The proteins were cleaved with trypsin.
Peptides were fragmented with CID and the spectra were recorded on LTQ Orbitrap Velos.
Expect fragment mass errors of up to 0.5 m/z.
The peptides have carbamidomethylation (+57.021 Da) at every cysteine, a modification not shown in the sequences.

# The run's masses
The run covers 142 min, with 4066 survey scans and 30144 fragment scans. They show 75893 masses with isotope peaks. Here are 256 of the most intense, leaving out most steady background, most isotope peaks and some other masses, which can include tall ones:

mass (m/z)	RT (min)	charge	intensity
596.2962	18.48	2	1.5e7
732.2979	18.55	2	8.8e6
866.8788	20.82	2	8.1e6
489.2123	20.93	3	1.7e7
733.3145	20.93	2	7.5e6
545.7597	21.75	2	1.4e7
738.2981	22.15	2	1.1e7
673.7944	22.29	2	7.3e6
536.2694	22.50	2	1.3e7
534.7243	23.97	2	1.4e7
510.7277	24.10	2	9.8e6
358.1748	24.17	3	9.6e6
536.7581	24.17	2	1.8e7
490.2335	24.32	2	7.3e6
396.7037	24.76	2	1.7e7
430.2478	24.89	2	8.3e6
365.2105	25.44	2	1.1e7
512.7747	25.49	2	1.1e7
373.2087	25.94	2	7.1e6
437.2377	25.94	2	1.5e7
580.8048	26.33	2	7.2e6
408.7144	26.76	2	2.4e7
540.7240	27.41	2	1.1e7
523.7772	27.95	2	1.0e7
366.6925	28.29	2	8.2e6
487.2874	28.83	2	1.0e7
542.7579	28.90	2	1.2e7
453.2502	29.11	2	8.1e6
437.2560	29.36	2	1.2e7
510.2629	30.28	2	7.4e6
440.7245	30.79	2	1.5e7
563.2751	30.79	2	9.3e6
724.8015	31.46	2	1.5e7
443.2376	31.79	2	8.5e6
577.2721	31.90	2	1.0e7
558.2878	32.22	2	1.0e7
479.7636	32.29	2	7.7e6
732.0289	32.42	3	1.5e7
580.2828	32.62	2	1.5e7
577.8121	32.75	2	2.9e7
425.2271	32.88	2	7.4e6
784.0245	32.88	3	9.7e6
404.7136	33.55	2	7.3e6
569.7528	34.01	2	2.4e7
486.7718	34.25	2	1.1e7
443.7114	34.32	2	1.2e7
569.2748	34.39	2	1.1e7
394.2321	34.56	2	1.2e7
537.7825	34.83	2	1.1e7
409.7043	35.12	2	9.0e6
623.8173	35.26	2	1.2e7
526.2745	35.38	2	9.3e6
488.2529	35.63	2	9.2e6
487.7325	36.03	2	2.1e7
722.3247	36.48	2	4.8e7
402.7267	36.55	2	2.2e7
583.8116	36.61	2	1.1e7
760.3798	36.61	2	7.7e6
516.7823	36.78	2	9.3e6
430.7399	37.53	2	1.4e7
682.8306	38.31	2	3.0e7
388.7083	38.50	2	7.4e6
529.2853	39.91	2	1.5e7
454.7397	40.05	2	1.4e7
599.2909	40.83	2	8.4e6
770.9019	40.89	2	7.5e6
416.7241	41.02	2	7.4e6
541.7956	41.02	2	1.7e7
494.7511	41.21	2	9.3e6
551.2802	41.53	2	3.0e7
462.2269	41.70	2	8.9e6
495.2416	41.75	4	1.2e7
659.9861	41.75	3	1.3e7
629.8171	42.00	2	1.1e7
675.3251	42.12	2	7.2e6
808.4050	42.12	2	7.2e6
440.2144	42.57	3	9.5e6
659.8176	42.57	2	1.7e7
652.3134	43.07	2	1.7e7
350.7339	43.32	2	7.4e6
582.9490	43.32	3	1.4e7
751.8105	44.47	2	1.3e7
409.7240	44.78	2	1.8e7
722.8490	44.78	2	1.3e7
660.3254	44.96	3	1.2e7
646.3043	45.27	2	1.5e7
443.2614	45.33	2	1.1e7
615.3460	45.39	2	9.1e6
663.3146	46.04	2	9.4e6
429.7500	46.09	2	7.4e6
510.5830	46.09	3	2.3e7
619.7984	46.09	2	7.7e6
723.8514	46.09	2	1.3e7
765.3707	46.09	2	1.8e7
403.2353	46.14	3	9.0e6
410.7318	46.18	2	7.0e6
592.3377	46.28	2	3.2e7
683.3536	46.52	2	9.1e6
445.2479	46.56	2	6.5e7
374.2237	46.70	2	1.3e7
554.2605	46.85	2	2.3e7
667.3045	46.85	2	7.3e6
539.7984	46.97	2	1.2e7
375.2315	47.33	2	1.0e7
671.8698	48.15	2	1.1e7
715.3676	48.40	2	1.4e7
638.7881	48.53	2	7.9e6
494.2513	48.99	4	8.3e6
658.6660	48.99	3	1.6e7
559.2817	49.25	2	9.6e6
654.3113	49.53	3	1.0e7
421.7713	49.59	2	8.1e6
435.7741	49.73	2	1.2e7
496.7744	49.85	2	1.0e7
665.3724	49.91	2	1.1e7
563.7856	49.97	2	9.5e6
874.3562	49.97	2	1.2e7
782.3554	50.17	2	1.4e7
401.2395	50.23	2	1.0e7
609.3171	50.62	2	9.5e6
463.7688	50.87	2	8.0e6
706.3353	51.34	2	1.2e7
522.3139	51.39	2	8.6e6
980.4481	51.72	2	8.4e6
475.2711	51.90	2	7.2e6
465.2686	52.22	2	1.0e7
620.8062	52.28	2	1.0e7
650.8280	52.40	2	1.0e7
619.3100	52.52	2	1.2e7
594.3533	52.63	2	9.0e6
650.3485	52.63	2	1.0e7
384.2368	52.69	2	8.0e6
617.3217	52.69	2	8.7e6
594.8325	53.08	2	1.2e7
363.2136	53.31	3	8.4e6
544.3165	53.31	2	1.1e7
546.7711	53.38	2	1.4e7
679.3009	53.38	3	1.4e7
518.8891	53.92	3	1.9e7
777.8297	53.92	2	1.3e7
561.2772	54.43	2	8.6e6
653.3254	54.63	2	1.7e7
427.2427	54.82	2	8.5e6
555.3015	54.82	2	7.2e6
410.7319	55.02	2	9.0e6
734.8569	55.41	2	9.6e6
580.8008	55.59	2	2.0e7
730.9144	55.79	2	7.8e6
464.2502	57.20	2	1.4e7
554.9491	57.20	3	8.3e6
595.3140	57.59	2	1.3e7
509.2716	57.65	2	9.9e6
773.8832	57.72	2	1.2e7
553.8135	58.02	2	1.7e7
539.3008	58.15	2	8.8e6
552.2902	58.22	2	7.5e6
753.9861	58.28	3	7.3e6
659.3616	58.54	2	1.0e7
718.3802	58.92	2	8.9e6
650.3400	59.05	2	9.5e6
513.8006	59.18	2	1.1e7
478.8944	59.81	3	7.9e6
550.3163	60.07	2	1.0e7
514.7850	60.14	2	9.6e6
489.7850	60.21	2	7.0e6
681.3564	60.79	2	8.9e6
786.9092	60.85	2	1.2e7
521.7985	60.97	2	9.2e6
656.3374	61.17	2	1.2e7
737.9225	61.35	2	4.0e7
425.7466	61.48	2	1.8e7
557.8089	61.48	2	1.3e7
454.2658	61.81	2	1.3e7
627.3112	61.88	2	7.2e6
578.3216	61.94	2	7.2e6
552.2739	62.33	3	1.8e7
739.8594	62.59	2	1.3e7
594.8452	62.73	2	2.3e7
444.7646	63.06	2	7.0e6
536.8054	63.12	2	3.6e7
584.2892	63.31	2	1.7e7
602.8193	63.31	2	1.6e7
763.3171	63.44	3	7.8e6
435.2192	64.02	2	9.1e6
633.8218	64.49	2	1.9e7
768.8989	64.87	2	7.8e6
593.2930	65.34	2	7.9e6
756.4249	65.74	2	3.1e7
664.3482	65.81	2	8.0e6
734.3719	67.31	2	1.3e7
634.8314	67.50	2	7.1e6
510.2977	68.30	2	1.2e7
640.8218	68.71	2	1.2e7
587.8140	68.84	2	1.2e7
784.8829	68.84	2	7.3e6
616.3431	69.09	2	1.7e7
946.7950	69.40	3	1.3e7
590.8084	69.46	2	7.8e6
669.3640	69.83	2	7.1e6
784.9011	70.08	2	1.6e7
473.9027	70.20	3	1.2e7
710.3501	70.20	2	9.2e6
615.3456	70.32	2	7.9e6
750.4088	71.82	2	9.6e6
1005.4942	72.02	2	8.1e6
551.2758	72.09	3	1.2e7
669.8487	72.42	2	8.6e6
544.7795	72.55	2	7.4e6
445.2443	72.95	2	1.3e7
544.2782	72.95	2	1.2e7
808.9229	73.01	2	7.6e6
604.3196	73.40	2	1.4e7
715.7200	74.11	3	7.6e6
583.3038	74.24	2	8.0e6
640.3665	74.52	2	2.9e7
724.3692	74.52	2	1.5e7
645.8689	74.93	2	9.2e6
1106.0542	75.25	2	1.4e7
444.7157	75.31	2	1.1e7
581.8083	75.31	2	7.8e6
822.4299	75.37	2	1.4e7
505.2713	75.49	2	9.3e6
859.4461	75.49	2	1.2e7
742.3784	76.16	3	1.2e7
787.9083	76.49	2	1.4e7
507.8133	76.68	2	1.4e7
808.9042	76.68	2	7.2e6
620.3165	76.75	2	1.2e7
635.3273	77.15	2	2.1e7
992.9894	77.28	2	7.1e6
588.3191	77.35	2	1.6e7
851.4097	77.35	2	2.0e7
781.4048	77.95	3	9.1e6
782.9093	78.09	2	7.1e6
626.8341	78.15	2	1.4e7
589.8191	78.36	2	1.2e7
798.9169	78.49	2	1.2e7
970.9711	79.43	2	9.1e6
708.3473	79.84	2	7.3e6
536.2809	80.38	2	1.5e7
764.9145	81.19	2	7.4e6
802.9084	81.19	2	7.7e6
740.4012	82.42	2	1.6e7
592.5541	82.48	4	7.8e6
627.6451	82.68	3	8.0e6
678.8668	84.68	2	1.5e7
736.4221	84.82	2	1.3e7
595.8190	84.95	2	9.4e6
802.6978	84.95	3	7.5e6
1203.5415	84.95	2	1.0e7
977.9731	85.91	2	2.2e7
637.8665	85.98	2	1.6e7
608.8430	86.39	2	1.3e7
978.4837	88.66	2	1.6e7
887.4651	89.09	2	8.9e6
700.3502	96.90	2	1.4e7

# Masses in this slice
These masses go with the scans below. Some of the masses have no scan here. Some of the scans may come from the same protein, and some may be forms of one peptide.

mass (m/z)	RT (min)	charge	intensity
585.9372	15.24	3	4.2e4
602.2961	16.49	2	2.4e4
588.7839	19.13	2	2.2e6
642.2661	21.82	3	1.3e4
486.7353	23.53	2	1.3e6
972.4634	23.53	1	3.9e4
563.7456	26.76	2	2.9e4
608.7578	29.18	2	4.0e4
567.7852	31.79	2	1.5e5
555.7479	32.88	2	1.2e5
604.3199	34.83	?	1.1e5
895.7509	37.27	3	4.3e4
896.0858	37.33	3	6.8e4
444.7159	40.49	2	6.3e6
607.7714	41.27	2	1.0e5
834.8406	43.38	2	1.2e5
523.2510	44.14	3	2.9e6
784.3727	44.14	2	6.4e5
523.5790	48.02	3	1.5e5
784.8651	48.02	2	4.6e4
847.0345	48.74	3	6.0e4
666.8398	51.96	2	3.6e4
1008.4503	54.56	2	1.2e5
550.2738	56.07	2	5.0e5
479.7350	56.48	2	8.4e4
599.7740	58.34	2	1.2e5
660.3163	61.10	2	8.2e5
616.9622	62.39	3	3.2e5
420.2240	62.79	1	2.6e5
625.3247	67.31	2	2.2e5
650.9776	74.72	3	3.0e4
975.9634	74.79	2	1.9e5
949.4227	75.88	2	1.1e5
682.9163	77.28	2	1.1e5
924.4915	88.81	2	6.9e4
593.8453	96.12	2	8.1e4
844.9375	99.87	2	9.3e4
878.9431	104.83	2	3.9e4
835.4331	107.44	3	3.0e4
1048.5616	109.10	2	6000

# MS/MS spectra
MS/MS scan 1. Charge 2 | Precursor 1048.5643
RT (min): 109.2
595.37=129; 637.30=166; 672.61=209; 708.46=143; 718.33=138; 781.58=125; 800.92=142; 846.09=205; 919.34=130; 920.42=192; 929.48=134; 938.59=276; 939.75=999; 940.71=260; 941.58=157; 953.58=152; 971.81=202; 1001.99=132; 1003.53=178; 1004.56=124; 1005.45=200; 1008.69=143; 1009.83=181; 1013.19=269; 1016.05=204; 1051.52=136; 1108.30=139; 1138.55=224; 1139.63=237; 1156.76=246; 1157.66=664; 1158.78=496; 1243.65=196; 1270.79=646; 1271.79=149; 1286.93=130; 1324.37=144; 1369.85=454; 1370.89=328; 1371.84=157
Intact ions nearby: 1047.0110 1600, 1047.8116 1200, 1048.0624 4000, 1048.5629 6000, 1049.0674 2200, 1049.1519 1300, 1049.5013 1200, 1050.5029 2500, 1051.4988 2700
Likeliest peptide: ASYFGSIVLMSPAVIDSPLK with an M+1 precursor
Posterior probability: 90%
Peak identities: y9 at 939.75 | y11 at 1157.66 | y12 at 1270.79 | y11 M+1 at 1158.78 | y13 at 1369.85 | y13 M+1 at 1370.89 | b9 at 938.59 | y9 M+1 at 940.71 | b11 at 1156.76 | b11-H2O at 1138.55 | y6 at 672.61 | y12 M+1 at 1271.79 | b7-H2O at 708.46 | y10-H2O at 1008.69 | b10-H2O at 1051.52 | b6-H2O at 595.37

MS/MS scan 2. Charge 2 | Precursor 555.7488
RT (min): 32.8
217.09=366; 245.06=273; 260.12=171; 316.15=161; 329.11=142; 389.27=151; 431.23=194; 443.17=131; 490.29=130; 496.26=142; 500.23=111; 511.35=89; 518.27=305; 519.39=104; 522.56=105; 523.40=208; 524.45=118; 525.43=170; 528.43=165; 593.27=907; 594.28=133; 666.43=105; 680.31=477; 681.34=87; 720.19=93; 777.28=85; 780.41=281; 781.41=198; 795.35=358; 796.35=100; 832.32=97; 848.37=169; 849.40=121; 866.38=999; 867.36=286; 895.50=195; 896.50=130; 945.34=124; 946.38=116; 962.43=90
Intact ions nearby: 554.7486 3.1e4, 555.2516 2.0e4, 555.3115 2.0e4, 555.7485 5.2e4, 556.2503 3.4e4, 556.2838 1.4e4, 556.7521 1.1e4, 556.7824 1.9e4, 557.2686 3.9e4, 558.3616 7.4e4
Likeliest peptide: MLADSPPQDH
Posterior probability: 99%
Peak identities: y8 at 866.38 | y5 at 593.27 | y6 at 680.31 | a2 at 217.09 | y7 at 795.35 | b5 at 518.27 | y8 M+1 at 867.36 | b2 at 245.06 | b4 at 431.23 | y8-H2O at 848.37 | b3 at 316.15 | y4 at 496.26 | y5 M+1 at 594.28 | y9++ or a5 at 490.29 | b5-H2O at 500.23 | b5 M+1 at 519.39 | y7 M+1 at 796.35 | y9-NH3 at 962.43 | y6 M+1 at 681.34

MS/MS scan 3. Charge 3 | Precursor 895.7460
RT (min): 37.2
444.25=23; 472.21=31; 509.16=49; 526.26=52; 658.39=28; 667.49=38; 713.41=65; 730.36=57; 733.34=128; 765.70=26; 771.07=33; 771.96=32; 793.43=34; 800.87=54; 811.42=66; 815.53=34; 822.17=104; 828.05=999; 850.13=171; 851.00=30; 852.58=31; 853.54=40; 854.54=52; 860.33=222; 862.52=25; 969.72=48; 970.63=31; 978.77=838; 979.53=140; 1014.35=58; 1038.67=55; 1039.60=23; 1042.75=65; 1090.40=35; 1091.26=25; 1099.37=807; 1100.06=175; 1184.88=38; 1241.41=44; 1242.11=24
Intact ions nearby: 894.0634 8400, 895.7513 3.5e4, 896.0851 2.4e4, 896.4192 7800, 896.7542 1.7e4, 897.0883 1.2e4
Likeliest peptide: GFP(ox)GNP(ox)GAP(ox)GSP(ox)GPAGHQGAVGSP(ox)GPAGPR
Posterior probability: 35%
Peak identities: y28+++ at 828.05 | y22++ at 978.77 | y25++ at 1099.37 | y19++ at 850.13 | y25+++ at 733.34 | y28-H2O+++ or y28-NH3+++ at 822.17 | y9 at 811.42 | b8-NH3 at 713.41 | y24++ at 1042.75 | b8 at 730.36 | y12 at 1038.67 | y28++ at 1241.41 | y27++ at 1184.88 | y7 at 667.49 | y12 M+1 at 1039.60

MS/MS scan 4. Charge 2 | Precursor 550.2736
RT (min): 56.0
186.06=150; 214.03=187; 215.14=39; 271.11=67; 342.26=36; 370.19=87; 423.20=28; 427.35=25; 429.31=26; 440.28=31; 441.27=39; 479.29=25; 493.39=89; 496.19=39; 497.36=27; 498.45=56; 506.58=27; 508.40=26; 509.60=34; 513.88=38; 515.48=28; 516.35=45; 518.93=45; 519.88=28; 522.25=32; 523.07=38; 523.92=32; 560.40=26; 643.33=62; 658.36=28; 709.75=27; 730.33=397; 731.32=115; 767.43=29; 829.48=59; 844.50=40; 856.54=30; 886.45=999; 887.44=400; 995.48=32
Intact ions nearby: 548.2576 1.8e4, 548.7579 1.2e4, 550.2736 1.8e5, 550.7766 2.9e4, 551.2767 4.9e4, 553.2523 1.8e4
Likeliest peptide: NVGVSFYADK
Posterior probability: 99%
Peak identities: y8 at 886.45 | y8 M+1 at 887.44 | y6 at 730.33 | b2 at 214.03 | a2 at 186.06 | y6 M+1 at 731.32 | y9++ at 493.39 | b4 at 370.19 | b3 at 271.11 | y5 at 643.33 | y7 at 829.48 | y4 at 496.19 | a4 at 342.26 | b5-NH3 at 440.28 | b7 at 767.43 | a5 at 429.31 | y4-NH3 at 479.29

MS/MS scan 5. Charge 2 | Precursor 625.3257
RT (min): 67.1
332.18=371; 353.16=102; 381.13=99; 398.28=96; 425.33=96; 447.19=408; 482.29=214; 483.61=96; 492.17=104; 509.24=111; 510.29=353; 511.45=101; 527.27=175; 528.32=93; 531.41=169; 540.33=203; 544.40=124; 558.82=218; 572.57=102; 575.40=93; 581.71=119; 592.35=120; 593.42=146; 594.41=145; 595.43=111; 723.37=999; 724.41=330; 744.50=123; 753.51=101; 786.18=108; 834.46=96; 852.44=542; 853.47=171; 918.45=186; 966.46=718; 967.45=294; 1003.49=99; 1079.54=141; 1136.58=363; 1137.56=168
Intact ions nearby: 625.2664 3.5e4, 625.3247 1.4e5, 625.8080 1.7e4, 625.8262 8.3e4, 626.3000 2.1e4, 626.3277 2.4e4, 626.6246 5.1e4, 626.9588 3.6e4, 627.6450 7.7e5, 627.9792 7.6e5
Likeliest peptide: IGLNELYN(deam)GQK
Posterior probability: 99%
Peak identities: y6 at 723.37 | y8 at 966.46 | y7 at 852.44 | y4 at 447.19 | y3 at 332.18 | y10 at 1136.58 | b5-NH3 at 510.29 | y6 M+1 at 724.41 | y8 M+1 at 967.45 | y9++ at 540.33 | b8 at 918.45 | b5 at 527.27 | y7 M+1 at 853.47 | y10 M+1 at 1137.56 | y9 at 1079.54 | b5-H2O at 509.24 | b5-NH3 M+1 at 511.45 | b4-NH3 at 381.13 | b4 at 398.28

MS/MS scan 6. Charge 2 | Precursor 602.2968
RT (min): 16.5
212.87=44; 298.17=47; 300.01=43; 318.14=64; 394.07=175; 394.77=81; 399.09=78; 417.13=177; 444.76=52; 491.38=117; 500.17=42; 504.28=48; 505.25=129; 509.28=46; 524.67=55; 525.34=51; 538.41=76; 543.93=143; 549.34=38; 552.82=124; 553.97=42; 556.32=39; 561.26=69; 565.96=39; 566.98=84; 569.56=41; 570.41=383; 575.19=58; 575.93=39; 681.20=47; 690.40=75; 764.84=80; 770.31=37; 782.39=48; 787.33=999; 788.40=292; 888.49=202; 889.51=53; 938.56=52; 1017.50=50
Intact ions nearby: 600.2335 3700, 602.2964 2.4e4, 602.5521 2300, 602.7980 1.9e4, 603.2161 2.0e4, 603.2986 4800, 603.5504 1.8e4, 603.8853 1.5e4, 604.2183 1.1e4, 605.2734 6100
Likeliest peptide: VSETPGQTEQK
Posterior probability: 99%
Peak identities: y7 at 787.33 | y7 M+1 at 788.40 | y8 at 888.49 | b4 at 417.13 | y7++ at 394.07 | y10-H2O++ at 543.93 | y4 at 505.25 | y10++ at 552.82 | b4-H2O at 399.09 | y6 at 690.40 | y8 M+1 at 889.51 | y8++ at 444.76 | y9 at 1017.50 | b8-H2O at 782.39 | b7-H2O at 681.20 | b3-H2O at 298.17 | y9++ at 509.28 | y7-NH3 at 770.31

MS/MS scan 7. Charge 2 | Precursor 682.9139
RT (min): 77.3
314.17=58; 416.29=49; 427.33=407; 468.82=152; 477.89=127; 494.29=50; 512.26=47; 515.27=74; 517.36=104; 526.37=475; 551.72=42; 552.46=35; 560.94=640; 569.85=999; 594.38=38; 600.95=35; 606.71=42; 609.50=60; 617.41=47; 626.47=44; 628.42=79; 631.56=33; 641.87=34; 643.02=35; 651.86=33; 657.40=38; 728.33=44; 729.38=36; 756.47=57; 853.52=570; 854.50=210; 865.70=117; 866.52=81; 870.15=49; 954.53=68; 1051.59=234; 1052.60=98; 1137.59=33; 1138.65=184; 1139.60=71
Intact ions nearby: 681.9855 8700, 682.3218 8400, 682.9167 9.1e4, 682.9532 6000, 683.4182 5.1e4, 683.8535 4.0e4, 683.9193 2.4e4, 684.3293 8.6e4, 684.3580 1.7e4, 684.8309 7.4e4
Likeliest peptide: ILSPTPGALVQLR
Posterior probability: 99%
Peak identities: y11++ at 569.85 | y11-H2O++ at 560.94 | y8 at 853.52 | y10++ at 526.37 | y8++ at 427.33 | y10 at 1051.59 | y8 M+1 at 854.50 | y11 at 1138.65 | y9-H2O++ at 468.82 | y9++ at 477.89 | y10-H2O++ at 517.36 | y10 M+1 at 1052.60 | y5 at 628.42 | y4 at 515.27 | y11 M+1 at 1139.60 | y9 at 954.53 | b6 at 609.50 | b3 at 314.17 | y7 at 756.47 | b5-H2O at 494.29 | y3 at 416.29 | b5 at 512.26 | y12-H2O++ at 617.41 | y12++ at 626.47

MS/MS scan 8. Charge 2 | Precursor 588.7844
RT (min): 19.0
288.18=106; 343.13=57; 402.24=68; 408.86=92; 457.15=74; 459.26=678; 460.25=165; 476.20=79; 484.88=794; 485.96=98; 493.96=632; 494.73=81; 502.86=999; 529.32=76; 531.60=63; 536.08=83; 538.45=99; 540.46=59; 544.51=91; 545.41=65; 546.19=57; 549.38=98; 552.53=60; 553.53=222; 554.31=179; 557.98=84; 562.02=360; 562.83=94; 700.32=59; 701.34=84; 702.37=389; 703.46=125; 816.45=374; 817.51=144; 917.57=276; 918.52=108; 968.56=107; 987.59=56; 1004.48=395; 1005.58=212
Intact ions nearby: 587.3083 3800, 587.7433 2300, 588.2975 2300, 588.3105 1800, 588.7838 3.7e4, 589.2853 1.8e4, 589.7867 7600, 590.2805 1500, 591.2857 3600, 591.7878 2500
Likeliest peptide: TASTNNEGNLR
Posterior probability: 99%
Peak identities: y9++ at 502.86 | y4 at 459.26 | y9 at 1004.48 | y6 at 702.37 | y7 at 816.45 | y8 at 917.57 | y9 M+1 at 1005.58 | y4 M+1 at 460.25 | y7 M+1 at 817.51 | y6 M+1 at 703.46 | y8 M+1 at 918.52 | y2 at 288.18 | y10++ at 538.45 | y7++ at 408.86 | b7-NH3 at 701.34 | y10-H2O++ at 529.32 | b5-H2O at 457.15 | y3 at 402.24 | b7-H2O at 700.32 | b4-H2O at 343.13 | y9-NH3 at 987.59

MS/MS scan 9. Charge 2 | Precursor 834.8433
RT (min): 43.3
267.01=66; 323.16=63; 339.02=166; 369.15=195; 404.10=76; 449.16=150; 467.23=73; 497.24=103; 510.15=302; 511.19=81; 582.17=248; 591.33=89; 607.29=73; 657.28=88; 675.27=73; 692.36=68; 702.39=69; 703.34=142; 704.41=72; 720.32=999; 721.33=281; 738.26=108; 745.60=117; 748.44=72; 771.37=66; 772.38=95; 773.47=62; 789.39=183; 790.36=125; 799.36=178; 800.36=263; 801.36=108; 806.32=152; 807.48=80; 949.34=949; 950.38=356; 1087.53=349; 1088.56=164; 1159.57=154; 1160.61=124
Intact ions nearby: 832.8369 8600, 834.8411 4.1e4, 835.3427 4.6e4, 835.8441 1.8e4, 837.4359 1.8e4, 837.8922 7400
Likeliest peptide: HEENPINPGVDQCC
Posterior probability: 80%
Alternatives: HEENPIPNGVDQCC (prob. 20%)
Peak identities, taking the likeliest candidate: b6 at 720.32 | y8 at 949.34 | y8 M+1 at 950.38 | b10 at 1087.53 | b4 at 510.15 | b6 M+1 at 721.33 | y4 at 582.17 | y2 at 339.02 | b10 M+1 at 1088.56 | y10 at 1159.57 | y3-H2O at 449.16 | b6-NH3 at 703.34 | y10 M+1 at 1160.61 | y6 at 738.26 | b4 M+1 at 511.19 | y3 at 467.23 | b5 at 607.29 | b6-NH3 M+1 at 704.41 | b6-H2O at 702.39 | a6 at 692.36 | b2 at 267.01

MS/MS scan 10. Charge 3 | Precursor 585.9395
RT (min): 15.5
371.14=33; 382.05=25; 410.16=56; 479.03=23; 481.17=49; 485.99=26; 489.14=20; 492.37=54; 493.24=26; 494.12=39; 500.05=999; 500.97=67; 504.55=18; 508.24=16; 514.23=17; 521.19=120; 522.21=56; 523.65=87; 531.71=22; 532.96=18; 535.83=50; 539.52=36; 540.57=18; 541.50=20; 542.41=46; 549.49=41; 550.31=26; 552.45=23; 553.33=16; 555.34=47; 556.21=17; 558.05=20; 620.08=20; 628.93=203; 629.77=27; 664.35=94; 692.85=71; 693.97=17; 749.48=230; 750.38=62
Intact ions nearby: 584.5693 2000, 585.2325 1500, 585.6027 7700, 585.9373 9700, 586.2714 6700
Likeliest peptide: unidentified

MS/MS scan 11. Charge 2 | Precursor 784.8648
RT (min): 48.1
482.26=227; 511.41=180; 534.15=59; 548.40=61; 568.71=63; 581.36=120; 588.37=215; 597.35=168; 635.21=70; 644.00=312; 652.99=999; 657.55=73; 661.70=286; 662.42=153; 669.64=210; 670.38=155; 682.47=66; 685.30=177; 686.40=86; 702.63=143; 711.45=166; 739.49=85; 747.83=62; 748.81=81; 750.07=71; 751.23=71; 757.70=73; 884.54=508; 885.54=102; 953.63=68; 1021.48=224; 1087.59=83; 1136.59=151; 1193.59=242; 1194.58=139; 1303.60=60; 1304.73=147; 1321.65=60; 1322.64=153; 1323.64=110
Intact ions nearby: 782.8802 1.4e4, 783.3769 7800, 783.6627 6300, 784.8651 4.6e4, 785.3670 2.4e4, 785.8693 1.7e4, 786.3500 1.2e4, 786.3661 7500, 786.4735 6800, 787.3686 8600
Likeliest peptide: FVEGN(deam)HDSTVSFTK
Posterior probability: 99%
Peak identities: y12-H2O++ at 652.99 | y8 at 884.54 | y11 at 1193.59 | y4 at 482.26 | y9 at 1021.48 | y9++ at 511.41 | b6 at 685.30 | y11++ at 597.35 | y13++ at 711.45 | y12 at 1322.64 | y10 at 1136.59 | y11 M+1 at 1194.58 | y5 at 581.36 | y12 M+1 at 1323.64 | y8 M+1 at 885.54 | b6 M+1 at 686.40 | b10 at 1087.59 | y6 at 682.47 | y10++ at 568.71 | b5 at 548.40 | b12 at 1321.65 | b12-H2O at 1303.60

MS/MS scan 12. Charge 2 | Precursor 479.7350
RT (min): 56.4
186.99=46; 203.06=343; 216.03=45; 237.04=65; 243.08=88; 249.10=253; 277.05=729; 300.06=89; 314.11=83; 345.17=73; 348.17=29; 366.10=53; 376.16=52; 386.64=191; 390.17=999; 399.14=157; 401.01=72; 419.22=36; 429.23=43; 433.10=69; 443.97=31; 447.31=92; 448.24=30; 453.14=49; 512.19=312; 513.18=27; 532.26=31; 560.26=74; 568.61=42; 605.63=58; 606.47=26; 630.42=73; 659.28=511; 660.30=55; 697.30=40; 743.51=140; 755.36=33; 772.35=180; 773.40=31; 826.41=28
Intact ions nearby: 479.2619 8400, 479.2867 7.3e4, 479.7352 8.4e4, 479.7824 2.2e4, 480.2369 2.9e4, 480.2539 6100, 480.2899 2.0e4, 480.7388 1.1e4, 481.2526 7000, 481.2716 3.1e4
Likeliest peptide: ADIFLHEN
Posterior probability: 99%
Peak identities: y5 at 659.28 | y4 at 512.19 | y6++ at 386.64 | y6 at 772.35 | y3 at 399.14 | b4 at 447.31 | b3 at 300.06 | b5 at 560.26 | y5 M+1 at 660.30 | b2 at 186.99 | b4-H2O at 429.23 | b6 at 697.30 | a4 at 419.22 | y6-NH3 at 755.36 | a5 at 532.26 | y6 M+1 at 773.40 | b4 M+1 at 448.24 | b7 at 826.41 | y4 M+1 at 513.18

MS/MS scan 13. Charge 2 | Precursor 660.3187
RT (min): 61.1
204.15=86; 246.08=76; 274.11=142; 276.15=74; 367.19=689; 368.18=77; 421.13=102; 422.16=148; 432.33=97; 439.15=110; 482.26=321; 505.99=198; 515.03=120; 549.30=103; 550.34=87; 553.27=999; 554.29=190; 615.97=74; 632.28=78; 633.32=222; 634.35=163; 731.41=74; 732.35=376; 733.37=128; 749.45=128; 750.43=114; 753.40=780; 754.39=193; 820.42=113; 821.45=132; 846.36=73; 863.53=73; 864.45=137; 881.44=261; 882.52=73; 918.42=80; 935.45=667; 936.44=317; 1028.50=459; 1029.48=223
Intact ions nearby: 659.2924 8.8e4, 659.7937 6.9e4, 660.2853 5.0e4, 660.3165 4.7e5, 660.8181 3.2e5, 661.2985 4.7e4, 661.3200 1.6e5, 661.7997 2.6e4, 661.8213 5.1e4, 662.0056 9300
Likeliest peptide: QYFQTVADYGK
Posterior probability: 99%
Peak identities: y5 at 553.27 | y7 at 753.40 | y3 at 367.19 | b8-H2O at 935.45 | y9 at 1028.50 | y4 at 482.26 | b8-H2O M+1 at 936.44 | y8 at 881.44 | y9 M+1 at 1029.48 | y9-H2O++ at 505.99 | y7 M+1 at 754.39 | y5 M+1 at 554.29 | b3-NH3 at 422.16 | b2-H2O at 274.11 | y8-NH3 at 864.45 | b7-NH3 at 821.45 | b6-H2O at 749.45 | y9++ at 515.03 | b7-H2O at 820.42 | b3 at 439.15 | b4-H2O at 549.30 | b3-H2O at 421.13 | y8-H2O++ at 432.33 | y2 at 204.15 | y3 M+1 at 368.18 | y8-H2O at 863.53 | y8 M+1 at 882.52

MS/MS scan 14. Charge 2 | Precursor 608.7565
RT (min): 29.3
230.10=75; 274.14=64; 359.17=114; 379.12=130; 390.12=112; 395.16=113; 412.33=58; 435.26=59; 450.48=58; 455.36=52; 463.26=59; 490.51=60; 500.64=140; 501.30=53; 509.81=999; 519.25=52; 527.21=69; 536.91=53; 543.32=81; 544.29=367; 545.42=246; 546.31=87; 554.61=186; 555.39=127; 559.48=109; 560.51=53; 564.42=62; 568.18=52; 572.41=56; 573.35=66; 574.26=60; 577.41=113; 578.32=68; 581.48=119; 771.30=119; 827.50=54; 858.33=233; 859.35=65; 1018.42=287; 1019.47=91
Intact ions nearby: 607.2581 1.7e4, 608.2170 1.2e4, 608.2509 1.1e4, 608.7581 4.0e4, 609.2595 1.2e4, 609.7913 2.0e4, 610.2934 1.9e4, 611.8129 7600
Likeliest peptide: VVCSCTDGYR
Posterior probability: 85%
Peak identities: y8++ at 509.81 | y8 at 1018.42 | y7 at 858.33 | y8-H2O++ at 500.64 | y6 at 771.30 | b3 at 359.17 | y3 at 395.16 | y9++ at 559.48 | y8 M+1 at 1019.47 | y7 M+1 at 859.35

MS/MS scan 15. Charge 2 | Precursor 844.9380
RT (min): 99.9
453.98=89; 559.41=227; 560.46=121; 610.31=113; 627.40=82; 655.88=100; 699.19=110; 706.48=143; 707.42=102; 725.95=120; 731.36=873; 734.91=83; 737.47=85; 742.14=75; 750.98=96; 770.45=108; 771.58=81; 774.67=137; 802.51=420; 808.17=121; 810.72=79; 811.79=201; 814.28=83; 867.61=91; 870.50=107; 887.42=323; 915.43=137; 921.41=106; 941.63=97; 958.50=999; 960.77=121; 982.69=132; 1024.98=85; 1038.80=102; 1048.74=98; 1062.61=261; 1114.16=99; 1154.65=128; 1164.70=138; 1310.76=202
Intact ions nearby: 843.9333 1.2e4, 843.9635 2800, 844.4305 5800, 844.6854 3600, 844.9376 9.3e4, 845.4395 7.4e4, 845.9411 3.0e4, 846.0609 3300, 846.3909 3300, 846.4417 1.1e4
Likeliest peptide: VGAADNVFLAPVGVSAAM
Posterior probability: 90%
Peak identities: b10 at 958.50 | y8 at 731.36 | y9 at 802.51 | b9 at 887.42 | y11 at 1062.61 | b14 at 1310.76 | y10 at 915.43 | b12 at 1154.65 | b7-NH3 at 610.31 | b9-NH3 at 870.50 | b7 at 627.40

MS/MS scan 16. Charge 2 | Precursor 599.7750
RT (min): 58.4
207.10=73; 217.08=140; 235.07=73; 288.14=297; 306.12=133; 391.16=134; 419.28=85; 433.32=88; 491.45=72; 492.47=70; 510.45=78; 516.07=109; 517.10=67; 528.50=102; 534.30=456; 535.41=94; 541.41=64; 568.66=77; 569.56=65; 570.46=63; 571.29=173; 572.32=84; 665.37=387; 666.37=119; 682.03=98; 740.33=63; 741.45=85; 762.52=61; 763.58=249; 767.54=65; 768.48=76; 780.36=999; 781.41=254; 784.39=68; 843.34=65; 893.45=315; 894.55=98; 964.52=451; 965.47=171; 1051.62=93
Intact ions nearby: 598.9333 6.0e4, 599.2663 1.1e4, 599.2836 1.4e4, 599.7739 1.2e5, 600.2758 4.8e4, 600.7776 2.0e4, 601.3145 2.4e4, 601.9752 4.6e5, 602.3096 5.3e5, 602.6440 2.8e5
Likeliest peptide: FSALDMTNN(deam)GK
Posterior probability: 80%
Alternatives: FSALDMTN(deam)NGK (prob. 15%)
Peak identities, taking the likeliest candidate: y7 at 780.36 | y5 at 534.30 | y9 at 964.52 | y6 at 665.37 | y8 at 893.45 | b3-H2O at 288.14 | y7 M+1 at 781.41 | y9 M+1 at 965.47 | b2-H2O at 217.08 | y7++ or a4 at 391.16 | b3 at 306.12 | y6 M+1 at 666.37 | y8 M+1 at 894.55 | y5 M+1 at 535.41 | y10 at 1051.62 | y4 at 433.32 | b4 at 419.28 | a2 at 207.10 | b2 at 235.07

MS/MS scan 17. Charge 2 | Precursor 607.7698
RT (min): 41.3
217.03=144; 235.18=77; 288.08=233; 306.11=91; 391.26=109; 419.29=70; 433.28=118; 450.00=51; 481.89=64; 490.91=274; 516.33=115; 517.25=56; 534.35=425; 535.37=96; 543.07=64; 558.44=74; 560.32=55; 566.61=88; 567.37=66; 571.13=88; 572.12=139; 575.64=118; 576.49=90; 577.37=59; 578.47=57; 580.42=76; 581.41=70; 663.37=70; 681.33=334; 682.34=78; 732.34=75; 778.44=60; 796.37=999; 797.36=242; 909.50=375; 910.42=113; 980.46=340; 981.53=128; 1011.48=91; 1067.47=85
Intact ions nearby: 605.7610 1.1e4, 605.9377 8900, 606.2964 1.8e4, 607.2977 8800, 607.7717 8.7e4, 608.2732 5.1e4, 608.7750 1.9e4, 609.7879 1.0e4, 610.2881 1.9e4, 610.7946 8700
Likeliest peptide: FSALDM(ox)TNN(deam)GK
Posterior probability: 90%
Alternatives: FSALDM(ox)TN(deam)NGK (prob. 10%)
Peak identities, taking the likeliest candidate: y7 at 796.37 | y5 or b5 at 534.35 | y8 at 909.50 | y9 at 980.46 | y6 at 681.33 | y9++ at 490.91 | y7 M+1 at 797.36 | b3-H2O at 288.08 | b2-H2O at 217.03 | y9 M+1 at 981.53 | y4 at 433.28 | b5-H2O or y5-H2O at 516.33 | y8 M+1 at 910.42 | a4 at 391.26 | b3 at 306.11 | b9 at 1011.48 | y10 at 1067.47 | y6 M+1 at 682.34 | b2 at 235.18 | b4 at 419.29 | y9-H2O++ at 481.89 | y7-H2O at 778.44

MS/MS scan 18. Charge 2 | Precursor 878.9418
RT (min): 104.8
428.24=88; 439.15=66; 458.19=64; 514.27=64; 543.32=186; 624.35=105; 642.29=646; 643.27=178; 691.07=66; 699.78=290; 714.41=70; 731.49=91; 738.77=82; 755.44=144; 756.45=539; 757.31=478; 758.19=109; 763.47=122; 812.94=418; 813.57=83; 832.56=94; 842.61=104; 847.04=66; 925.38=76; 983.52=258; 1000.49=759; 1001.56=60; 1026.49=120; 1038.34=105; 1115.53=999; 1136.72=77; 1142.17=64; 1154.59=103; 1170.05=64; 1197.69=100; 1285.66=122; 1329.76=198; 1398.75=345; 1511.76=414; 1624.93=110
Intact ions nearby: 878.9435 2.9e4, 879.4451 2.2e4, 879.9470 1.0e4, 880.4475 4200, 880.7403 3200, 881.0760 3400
Likeliest peptide: DALQDVDPATQMLLLN
Posterior probability: 99%
Peak identities: y10 at 1115.53 | y9 at 1000.49 | b6 at 642.29 | b14 at 1511.76 | b13 at 1398.75 | y9-NH3 at 983.52 | y12 at 1329.76 | b5 at 543.32 | b6 M+1 at 643.27 | b12 at 1285.66 | b10 at 1026.49 | b15 at 1624.93 | b6-H2O at 624.35 | b11 at 1154.59 | y11-NH3 at 1197.69 | y7 at 832.56 | y6 at 731.49 | b4 at 428.24 | b11-H2O at 1136.72 | b9 at 925.38 | y6-NH3 at 714.41 | y9 M+1 at 1001.56

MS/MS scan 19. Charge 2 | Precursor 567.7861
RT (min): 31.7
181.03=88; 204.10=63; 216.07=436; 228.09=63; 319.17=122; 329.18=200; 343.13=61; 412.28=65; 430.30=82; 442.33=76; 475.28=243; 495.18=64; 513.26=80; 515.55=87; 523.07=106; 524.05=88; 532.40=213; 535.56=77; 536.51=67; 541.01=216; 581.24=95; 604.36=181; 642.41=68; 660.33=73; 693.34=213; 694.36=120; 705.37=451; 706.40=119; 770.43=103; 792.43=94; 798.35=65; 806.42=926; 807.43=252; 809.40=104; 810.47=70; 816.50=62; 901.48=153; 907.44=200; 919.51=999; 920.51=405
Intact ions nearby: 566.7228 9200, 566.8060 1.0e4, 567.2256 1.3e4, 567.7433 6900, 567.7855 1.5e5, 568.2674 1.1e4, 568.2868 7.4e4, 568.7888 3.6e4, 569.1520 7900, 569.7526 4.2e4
Likeliest peptide: SQLTTEGVDGK
Posterior probability: 99%
Peak identities: y9 at 919.51 | y8 at 806.42 | y7 at 705.37 | b2 at 216.07 | y9 M+1 at 920.51 | y8 M+1 at 807.43 | y5 at 475.28 | b3 at 329.18 | y6 at 604.36 | y9-H2O at 901.48 | y3 at 319.17 | y7 M+1 at 706.40 | b4 at 430.30 | b5-H2O at 513.26 | b6 at 660.33 | b6-H2O at 642.41 | b8-H2O at 798.35 | b4-H2O at 412.28 | y2 at 204.10 | b8 at 816.50

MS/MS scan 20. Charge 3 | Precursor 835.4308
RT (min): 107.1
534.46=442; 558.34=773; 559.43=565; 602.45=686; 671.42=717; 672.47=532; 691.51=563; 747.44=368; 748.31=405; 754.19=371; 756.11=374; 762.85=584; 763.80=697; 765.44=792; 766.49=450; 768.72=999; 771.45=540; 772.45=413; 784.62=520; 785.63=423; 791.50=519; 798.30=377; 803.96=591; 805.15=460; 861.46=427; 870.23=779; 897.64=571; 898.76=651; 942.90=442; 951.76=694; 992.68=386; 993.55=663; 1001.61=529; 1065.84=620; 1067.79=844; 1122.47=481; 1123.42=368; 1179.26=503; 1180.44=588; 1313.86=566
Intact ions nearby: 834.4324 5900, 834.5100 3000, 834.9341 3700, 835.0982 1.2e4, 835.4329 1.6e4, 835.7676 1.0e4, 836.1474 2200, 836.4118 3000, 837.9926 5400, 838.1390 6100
Likeliest peptide: NFVASHIANILNSEDLYVQDLK with an M+1 precursor
Posterior probability: 25%
Alternatives: N(deam)FVASHIANILNSEDLYVQDLK (prob. 25%); NFVASHIANILN(deam)SEDLYVQDLK (prob. 20%); NFVASHIAN(deam)ILNSEDLYVQDLK (prob. 5%)
Peak identities, taking the likeliest candidate: y6 at 765.44 | b16++ at 870.23 | b17++ at 951.76 | y5 at 602.45 | y8 at 993.55 | b13++ or y18+++ at 691.51 | b21++ at 1179.26 | y9 or b20++ at 1122.47 | y6 M+1 at 766.49 | b10++ at 534.46 | b14++ at 756.11

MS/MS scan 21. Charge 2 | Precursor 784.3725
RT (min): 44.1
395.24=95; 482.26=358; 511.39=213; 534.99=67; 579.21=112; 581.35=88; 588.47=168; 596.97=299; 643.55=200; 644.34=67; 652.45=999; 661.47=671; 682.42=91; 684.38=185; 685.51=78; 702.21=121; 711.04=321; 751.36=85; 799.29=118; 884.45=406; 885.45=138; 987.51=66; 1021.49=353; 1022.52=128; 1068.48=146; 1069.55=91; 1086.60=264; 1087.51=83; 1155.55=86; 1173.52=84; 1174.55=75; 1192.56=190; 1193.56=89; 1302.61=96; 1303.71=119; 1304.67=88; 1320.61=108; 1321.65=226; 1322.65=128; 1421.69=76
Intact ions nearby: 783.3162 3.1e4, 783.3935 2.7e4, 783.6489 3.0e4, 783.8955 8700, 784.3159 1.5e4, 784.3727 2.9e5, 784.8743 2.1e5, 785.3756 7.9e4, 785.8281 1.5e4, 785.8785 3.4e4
Compared with scan 11, the neutral mass is about 0.98 Da lighter. Recurring here: scan 11's y4, y5, y6, y8, y9, y9++, y11++ and y13++.
Likeliest peptide: FVEGNHDSTVSFTK
Posterior probability: 99%
Peak identities: y12++ at 661.47 | y8 at 884.45 | y4 at 482.26 | y9 at 1021.49 | y13++ at 711.04 | y11++ at 596.97 | b10 at 1086.60 | y12 at 1321.65 | y9++ at 511.39 | y11 at 1192.56 | b6 at 684.38 | b10-H2O at 1068.48 | y8 M+1 at 885.45 | y12 M+1 at 1322.65 | y9 M+1 at 1022.52 | b7 at 799.29 | b12 at 1320.61 | b12-H2O at 1302.61 | y3 at 395.24 | y6 at 682.42 | b10-H2O M+1 at 1069.55 | y11 M+1 at 1193.56 | y5 at 581.35 | b11-H2O at 1155.55 | y7-H2O at 751.36 | b11 at 1173.52 | b10 M+1 at 1087.51 | b6 M+1 at 685.51 | b13 at 1421.69 | b10-H2O++ at 534.99 | b9 at 987.51

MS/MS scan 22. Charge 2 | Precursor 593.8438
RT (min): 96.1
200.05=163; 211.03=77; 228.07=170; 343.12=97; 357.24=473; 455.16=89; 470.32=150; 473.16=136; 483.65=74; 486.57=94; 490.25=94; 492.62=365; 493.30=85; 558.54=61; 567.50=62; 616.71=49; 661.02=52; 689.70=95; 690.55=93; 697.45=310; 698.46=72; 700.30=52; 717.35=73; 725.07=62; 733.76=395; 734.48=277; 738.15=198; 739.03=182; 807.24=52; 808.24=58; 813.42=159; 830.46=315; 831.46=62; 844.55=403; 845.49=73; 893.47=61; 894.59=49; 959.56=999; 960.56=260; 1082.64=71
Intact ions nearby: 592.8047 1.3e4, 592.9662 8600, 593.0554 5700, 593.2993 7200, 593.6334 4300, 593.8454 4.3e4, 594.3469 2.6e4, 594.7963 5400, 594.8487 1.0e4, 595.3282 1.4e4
Likeliest peptide: NLDFLNIPLK
Posterior probability: 99%
Peak identities: y8 at 959.56 | y3 at 357.24 | y7 at 844.55 | b7 at 830.46 | y6 at 697.45 | y8 M+1 at 960.56 | b2 at 228.07 | a2 at 200.05 | b7-NH3 at 813.42 | y4 at 470.32 | b4-NH3 at 473.16 | b3 at 343.12 | b4 at 490.25 | b2-NH3 at 211.03 | b6 at 717.35 | y7 M+1 at 845.49 | y6 M+1 at 698.46 | b7 M+1 at 831.46 | b6-NH3 at 700.30

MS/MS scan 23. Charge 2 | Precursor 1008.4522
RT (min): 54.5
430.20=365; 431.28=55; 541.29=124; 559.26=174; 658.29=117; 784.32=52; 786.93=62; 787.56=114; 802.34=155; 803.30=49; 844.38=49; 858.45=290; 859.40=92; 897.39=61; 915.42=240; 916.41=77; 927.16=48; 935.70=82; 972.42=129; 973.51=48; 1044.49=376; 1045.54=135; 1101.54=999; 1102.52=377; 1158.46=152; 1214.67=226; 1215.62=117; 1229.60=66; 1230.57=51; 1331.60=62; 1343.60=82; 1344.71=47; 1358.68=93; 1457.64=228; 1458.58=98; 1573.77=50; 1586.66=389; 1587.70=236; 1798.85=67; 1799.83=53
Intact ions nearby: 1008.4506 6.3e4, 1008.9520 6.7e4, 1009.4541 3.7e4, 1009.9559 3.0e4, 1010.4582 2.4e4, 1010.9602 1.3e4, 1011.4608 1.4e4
Likeliest peptide: ADVEEEEIGGEAEVEPADK
Posterior probability: 99%
Peak identities: y11 at 1101.54 | b15 at 1586.66 | y11 M+1 at 1102.52 | y10 at 1044.49 | y4 at 430.20 | y8 at 858.45 | b8 at 915.42 | b15 M+1 at 1587.70 | b14 at 1457.64 | y12 at 1214.67 | y5 at 559.26 | b7 at 802.34 | b11 at 1158.46 | y10 M+1 at 1045.54 | b9 at 972.42 | y5-H2O at 541.29 | y6 at 658.29 | y12 M+1 at 1215.62 | y7 at 787.56 | b14 M+1 at 1458.58 | b13 at 1358.68 | y8 M+1 at 859.40 | y13 at 1343.60 | b8 M+1 at 916.41 | b12 at 1229.60 | b8-H2O at 897.39 | y4 M+1 at 431.28 | b7-H2O at 784.32 | b12 M+1 at 1230.57 | b7 M+1 at 803.30 | b9 M+1 at 973.51 | y13 M+1 at 1344.71

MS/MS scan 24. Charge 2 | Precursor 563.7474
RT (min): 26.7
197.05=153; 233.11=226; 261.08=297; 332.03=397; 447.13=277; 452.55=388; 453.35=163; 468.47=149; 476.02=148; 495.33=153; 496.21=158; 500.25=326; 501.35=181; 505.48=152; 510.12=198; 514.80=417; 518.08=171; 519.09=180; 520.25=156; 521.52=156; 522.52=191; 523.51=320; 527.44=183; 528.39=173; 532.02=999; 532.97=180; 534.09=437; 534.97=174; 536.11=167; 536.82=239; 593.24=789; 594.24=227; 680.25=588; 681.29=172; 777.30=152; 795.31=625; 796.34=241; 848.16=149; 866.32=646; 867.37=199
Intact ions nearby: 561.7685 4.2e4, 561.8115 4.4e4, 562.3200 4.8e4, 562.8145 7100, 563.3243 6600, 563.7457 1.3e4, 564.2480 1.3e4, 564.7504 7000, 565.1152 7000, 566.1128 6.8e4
Relative to scan 2, the neutral mass is about 16.00 Da heavier. Recurring here: scan 2's y4, y5, y6, y7 and y8. Shifted by that mass: scan 2's b2 to 261.08, b3 to 332.03, b4 to 447.13, b5 to 534.09.
Likeliest peptide: M(ox)LADSPPQDH
Posterior probability: 99%
Peak identities: y5 at 593.24 | y8 at 866.32 | y7 at 795.31 | y6 at 680.25 | b5 at 534.09 | b3 at 332.03 | b2 at 261.08 | b4 at 447.13 | y7 M+1 at 796.34 | y5 M+1 at 594.24 | a2 at 233.11 | y8 M+1 at 867.37 | b5 M+1 at 534.97 | y6 M+1 at 681.29 | y4 at 496.21 | y7-H2O at 777.30

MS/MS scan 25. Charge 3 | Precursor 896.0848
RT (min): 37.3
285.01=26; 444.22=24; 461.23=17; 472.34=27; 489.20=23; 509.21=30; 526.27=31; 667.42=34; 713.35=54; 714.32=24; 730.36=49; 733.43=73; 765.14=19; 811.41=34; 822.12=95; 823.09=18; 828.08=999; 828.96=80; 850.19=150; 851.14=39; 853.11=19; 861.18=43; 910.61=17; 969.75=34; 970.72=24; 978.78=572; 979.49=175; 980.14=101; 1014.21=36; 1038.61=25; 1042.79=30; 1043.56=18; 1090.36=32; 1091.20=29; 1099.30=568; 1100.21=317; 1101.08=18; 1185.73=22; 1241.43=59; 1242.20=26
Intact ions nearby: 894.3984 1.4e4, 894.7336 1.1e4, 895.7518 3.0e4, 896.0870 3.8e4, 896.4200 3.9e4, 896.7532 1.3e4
Likeliest peptide: VWQIVTDQEKTEGSQPTDSASEPGP
Posterior probability: 30%
Peak identities: b9 at 1099.30 | b9 M+1 at 1100.21 | y17-H2O++ or y17-NH3++ at 850.19 | y19++ at 980.14 | b4-H2O at 509.21

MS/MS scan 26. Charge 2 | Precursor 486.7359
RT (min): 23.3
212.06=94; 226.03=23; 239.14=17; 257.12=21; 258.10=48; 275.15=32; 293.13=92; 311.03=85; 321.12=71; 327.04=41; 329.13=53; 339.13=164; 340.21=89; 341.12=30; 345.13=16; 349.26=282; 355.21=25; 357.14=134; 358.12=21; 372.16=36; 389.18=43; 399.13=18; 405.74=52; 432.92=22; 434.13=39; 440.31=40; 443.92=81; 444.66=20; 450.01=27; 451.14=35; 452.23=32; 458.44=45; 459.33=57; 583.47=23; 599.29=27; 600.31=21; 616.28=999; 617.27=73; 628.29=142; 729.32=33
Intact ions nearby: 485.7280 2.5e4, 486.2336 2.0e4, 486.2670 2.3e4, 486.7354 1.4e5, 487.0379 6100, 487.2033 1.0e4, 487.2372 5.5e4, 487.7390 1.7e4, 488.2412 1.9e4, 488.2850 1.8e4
Likeliest peptide: DGALEDPQK
Posterior probability: 98%
Peak identities: y5 at 616.28 | b4-H2O at 339.13 | b4 at 357.14 | y5 M+1 at 617.27 | y2-NH3 at 258.10 | y3 at 372.16 | y6 at 729.32 | y2 at 275.15 | y5-NH3 at 599.29 | y3-NH3 at 355.21 | b3-H2O at 226.03 | b4 M+1 at 358.12 | y2-H2O at 257.12

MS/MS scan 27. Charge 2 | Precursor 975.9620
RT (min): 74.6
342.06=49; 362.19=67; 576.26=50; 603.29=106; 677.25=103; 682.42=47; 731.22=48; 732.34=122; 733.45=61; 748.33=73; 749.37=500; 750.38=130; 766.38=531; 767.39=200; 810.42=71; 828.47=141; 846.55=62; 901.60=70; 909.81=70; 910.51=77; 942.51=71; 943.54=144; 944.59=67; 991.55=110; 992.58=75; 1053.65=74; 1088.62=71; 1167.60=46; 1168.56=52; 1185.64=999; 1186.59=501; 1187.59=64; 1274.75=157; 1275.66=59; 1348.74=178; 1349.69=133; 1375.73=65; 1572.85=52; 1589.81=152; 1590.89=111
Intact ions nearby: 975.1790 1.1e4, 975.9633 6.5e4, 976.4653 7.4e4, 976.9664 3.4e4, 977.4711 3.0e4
Likeliest peptide: NVQFNYPQPSVTDVTQN
Posterior probability: 99%
Peak identities: y11 at 1185.64 | b6 at 766.38 | y11 M+1 at 1186.59 | b6-NH3 at 749.37 | b6 M+1 at 767.39 | y12 at 1348.74 | b11 at 1274.75 | b14 at 1589.81 | y9-NH3 at 943.54 | y12 M+1 at 1349.69 | b6-NH3 M+1 at 750.38 | b14 M+1 at 1590.89 | b8 at 991.55 | b5 at 603.29 | y6 at 677.25 | b8 M+1 at 992.58 | b6-H2O at 748.33 | y9-H2O at 942.51 | y9-NH3 M+1 at 944.59 | y3 at 362.19 | b12 at 1375.73 | b11 M+1 at 1275.66 | y11-NH3 at 1168.56 | b14-NH3 at 1572.85 | y5 at 576.26 | y11-H2O at 1167.60

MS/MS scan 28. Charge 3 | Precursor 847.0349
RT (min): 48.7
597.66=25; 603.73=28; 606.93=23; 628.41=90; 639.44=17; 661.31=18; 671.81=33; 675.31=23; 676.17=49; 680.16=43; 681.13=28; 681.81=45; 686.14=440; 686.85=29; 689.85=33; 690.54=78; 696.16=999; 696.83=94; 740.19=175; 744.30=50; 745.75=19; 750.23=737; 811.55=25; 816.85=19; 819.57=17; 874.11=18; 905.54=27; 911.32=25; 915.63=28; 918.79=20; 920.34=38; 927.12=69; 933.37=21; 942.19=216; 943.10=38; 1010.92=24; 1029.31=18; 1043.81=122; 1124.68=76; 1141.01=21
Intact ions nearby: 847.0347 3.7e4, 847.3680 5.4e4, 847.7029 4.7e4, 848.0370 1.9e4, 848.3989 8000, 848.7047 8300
Likeliest peptide: no reliable match

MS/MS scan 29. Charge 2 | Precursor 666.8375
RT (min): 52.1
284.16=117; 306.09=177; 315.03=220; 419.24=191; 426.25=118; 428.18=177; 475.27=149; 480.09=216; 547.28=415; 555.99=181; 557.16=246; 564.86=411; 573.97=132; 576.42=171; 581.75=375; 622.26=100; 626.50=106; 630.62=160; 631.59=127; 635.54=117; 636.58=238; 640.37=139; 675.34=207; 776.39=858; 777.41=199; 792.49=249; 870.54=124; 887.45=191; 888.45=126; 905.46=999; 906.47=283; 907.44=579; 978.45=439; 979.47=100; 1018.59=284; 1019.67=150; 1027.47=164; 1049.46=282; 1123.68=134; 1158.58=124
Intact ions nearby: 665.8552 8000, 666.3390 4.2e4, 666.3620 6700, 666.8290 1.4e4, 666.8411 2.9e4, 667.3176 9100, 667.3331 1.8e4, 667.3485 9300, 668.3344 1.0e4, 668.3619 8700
Likeliest peptide: ADQIETQQLMR
Posterior probability: 90%
Peak identities: y7 at 905.46 | y6 at 776.39 | y4 at 547.28 | y9-H2O++ at 564.86 | y8 at 1018.59 | y7 M+1 at 906.47 | b5 at 557.16 | b3 at 315.03 | y5 at 675.34 | y6 M+1 at 777.41 | y3 at 419.24 | y7-H2O at 887.45 | b4 at 428.18 | y2 at 306.09 | b9 at 1027.47 | y8 M+1 at 1019.67 | b6-H2O at 640.37 | y9++ at 573.97 | b10 at 1158.58

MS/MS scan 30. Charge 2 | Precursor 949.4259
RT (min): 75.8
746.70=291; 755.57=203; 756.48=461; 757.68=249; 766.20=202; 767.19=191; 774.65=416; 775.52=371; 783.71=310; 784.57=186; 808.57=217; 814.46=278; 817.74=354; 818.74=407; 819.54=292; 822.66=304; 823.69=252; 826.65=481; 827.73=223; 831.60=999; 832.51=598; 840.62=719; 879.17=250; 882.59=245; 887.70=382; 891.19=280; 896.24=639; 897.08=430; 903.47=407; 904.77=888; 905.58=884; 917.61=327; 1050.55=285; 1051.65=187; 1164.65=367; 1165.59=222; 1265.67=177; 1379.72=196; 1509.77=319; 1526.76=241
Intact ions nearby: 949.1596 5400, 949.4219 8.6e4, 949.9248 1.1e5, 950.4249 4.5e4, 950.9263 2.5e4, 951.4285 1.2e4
Likeliest peptide: SGVQM(ox)NTNFFHETGLEA
Posterior probability: 99%
Peak identities: b15++ at 840.62 | y7 at 756.48 | y8 at 903.47 | y10 at 1164.65 | b13 at 1509.77 | y9 at 1050.55 | y7 M+1 at 757.68 | y13 at 1526.76 | y10 M+1 at 1165.59 | y12 at 1379.72 | y9 M+1 at 1051.65 | y11 at 1265.67

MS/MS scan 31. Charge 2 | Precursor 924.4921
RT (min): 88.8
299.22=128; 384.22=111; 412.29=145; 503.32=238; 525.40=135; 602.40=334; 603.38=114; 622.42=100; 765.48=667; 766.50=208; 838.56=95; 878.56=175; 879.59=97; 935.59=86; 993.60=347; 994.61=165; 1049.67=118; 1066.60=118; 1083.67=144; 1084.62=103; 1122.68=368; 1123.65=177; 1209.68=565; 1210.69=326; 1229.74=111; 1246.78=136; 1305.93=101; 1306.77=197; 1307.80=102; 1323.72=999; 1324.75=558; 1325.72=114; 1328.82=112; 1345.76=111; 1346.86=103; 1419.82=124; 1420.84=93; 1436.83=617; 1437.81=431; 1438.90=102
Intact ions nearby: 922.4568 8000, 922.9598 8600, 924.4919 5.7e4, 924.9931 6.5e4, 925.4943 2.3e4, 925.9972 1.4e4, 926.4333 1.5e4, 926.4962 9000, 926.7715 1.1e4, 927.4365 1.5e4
Likeliest peptide: IANILNSEDLYVQDLK
Posterior probability: 99%
Peak identities: y11 at 1323.72 | y6 at 765.48 | y12 at 1436.83 | y10 at 1209.68 | y11 M+1 at 1324.75 | y12 M+1 at 1437.81 | y9 at 1122.68 | y8 at 993.60 | y5 at 602.40 | y10 M+1 at 1210.69 | y4 at 503.32 | y6 M+1 at 766.50 | y11-NH3 at 1306.77 | y9 M+1 at 1123.65 | y7 at 878.56 | y8 M+1 at 994.61 | b4 at 412.29 | b10 at 1083.67 | b11 at 1246.78 | b5 at 525.40 | b3 at 299.22 | y12-NH3 at 1419.82 | b10-NH3 at 1066.60 | y5 M+1 at 603.38 | b12-NH3 at 1328.82 | b11-NH3 at 1229.74 | b12 at 1345.76 | b12 M+1 at 1346.86 | b10 M+1 at 1084.62 | y11-NH3 M+1 at 1307.80 | b6-NH3 at 622.42 | y7 M+1 at 879.59 | b8-NH3 at 838.56 | y12-NH3 M+1 at 1420.84

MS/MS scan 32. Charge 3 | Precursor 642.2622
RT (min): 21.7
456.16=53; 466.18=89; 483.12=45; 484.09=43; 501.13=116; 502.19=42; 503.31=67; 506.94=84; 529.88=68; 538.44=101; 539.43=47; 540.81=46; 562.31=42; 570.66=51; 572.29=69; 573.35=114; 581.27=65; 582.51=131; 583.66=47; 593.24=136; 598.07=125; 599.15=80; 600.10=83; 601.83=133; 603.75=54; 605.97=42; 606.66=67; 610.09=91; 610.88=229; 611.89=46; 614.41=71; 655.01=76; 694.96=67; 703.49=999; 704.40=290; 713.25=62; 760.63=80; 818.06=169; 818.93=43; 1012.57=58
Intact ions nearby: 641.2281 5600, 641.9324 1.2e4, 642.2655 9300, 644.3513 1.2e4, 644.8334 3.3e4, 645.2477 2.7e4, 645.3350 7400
Likeliest peptide: ECN(deam)NPAPQN(deam)GGASCPGHR
Posterior probability: 25%
Alternatives: ECN(deam)N(deam)PAPQNGGASCPGHR (prob. 25%); ECN(deam)NPAPQNGGASCPGHR with an M+1 precursor (prob. 15%); ECN(deam)NPAPQ(deam)NGGASCPGHR (prob. 5%)
Peak identities, taking the likeliest candidate: y14++ at 703.49 | y12-H2O++ at 610.88 | b5-H2O or b12-H2O++ at 598.07 | b4-H2O at 501.13 | y4 at 466.18 | y6 at 713.25

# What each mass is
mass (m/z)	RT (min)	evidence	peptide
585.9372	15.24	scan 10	unassigned
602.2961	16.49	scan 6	VSETPGQTEQK
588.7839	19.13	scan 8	TASTNNEGNLR
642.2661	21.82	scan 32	ECN(deam)NPAPQN(deam)GGASCPGHR (only a guess)
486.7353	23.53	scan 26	DGALEDPQK
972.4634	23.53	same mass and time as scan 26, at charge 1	DGALEDPQK
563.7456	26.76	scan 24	M(ox)LADSPPQDH
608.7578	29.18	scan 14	VVCSCTDGYR
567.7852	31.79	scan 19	SQLTTEGVDGK
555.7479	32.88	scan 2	MLADSPPQDH
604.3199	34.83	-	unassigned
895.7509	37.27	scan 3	GFP(ox)GNP(ox)GAP(ox)GSP(ox)GPAGHQGAVGSP(ox)GPAGPR (only a guess)
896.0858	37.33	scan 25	VWQIVTDQEKTEGSQPTDSASEPGP (only a guess)
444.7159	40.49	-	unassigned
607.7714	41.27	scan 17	FSALDM(ox)TNN(deam)GK (site uncertain)
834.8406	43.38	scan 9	HEENPINPGVDQCC (uncertain)
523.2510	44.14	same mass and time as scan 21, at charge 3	FVEGNHDSTVSFTK
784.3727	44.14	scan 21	FVEGNHDSTVSFTK
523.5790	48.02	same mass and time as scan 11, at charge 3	FVEGN(deam)HDSTVSFTK
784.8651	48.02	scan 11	FVEGN(deam)HDSTVSFTK
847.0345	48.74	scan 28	unassigned
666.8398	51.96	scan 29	ADQIETQQLMR
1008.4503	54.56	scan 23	ADVEEEEIGGEAEVEPADK
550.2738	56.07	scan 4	NVGVSFYADK
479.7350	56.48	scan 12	ADIFLHEN
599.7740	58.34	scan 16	FSALDMTNN(deam)GK (site uncertain)
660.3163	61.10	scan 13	QYFQTVADYGK
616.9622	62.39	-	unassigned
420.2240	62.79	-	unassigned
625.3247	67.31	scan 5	IGLNELYN(deam)GQK
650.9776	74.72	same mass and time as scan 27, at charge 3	NVQFNYPQPSVTDVTQN
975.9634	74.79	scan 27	NVQFNYPQPSVTDVTQN
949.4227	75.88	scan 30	SGVQM(ox)NTNFFHETGLEA
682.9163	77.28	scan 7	ILSPTPGALVQLR
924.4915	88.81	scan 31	IANILNSEDLYVQDLK
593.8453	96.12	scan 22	NLDFLNIPLK
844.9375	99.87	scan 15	VGAADNVFLAPVGVSAAM
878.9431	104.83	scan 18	DALQDVDPATQMLLLN
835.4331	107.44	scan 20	NFVASHIANILNSEDLYVQDLK with an M+1 precursor (only a guess)
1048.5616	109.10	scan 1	ASYFGSIVLMSPAVIDSPLK with an M+1 precursor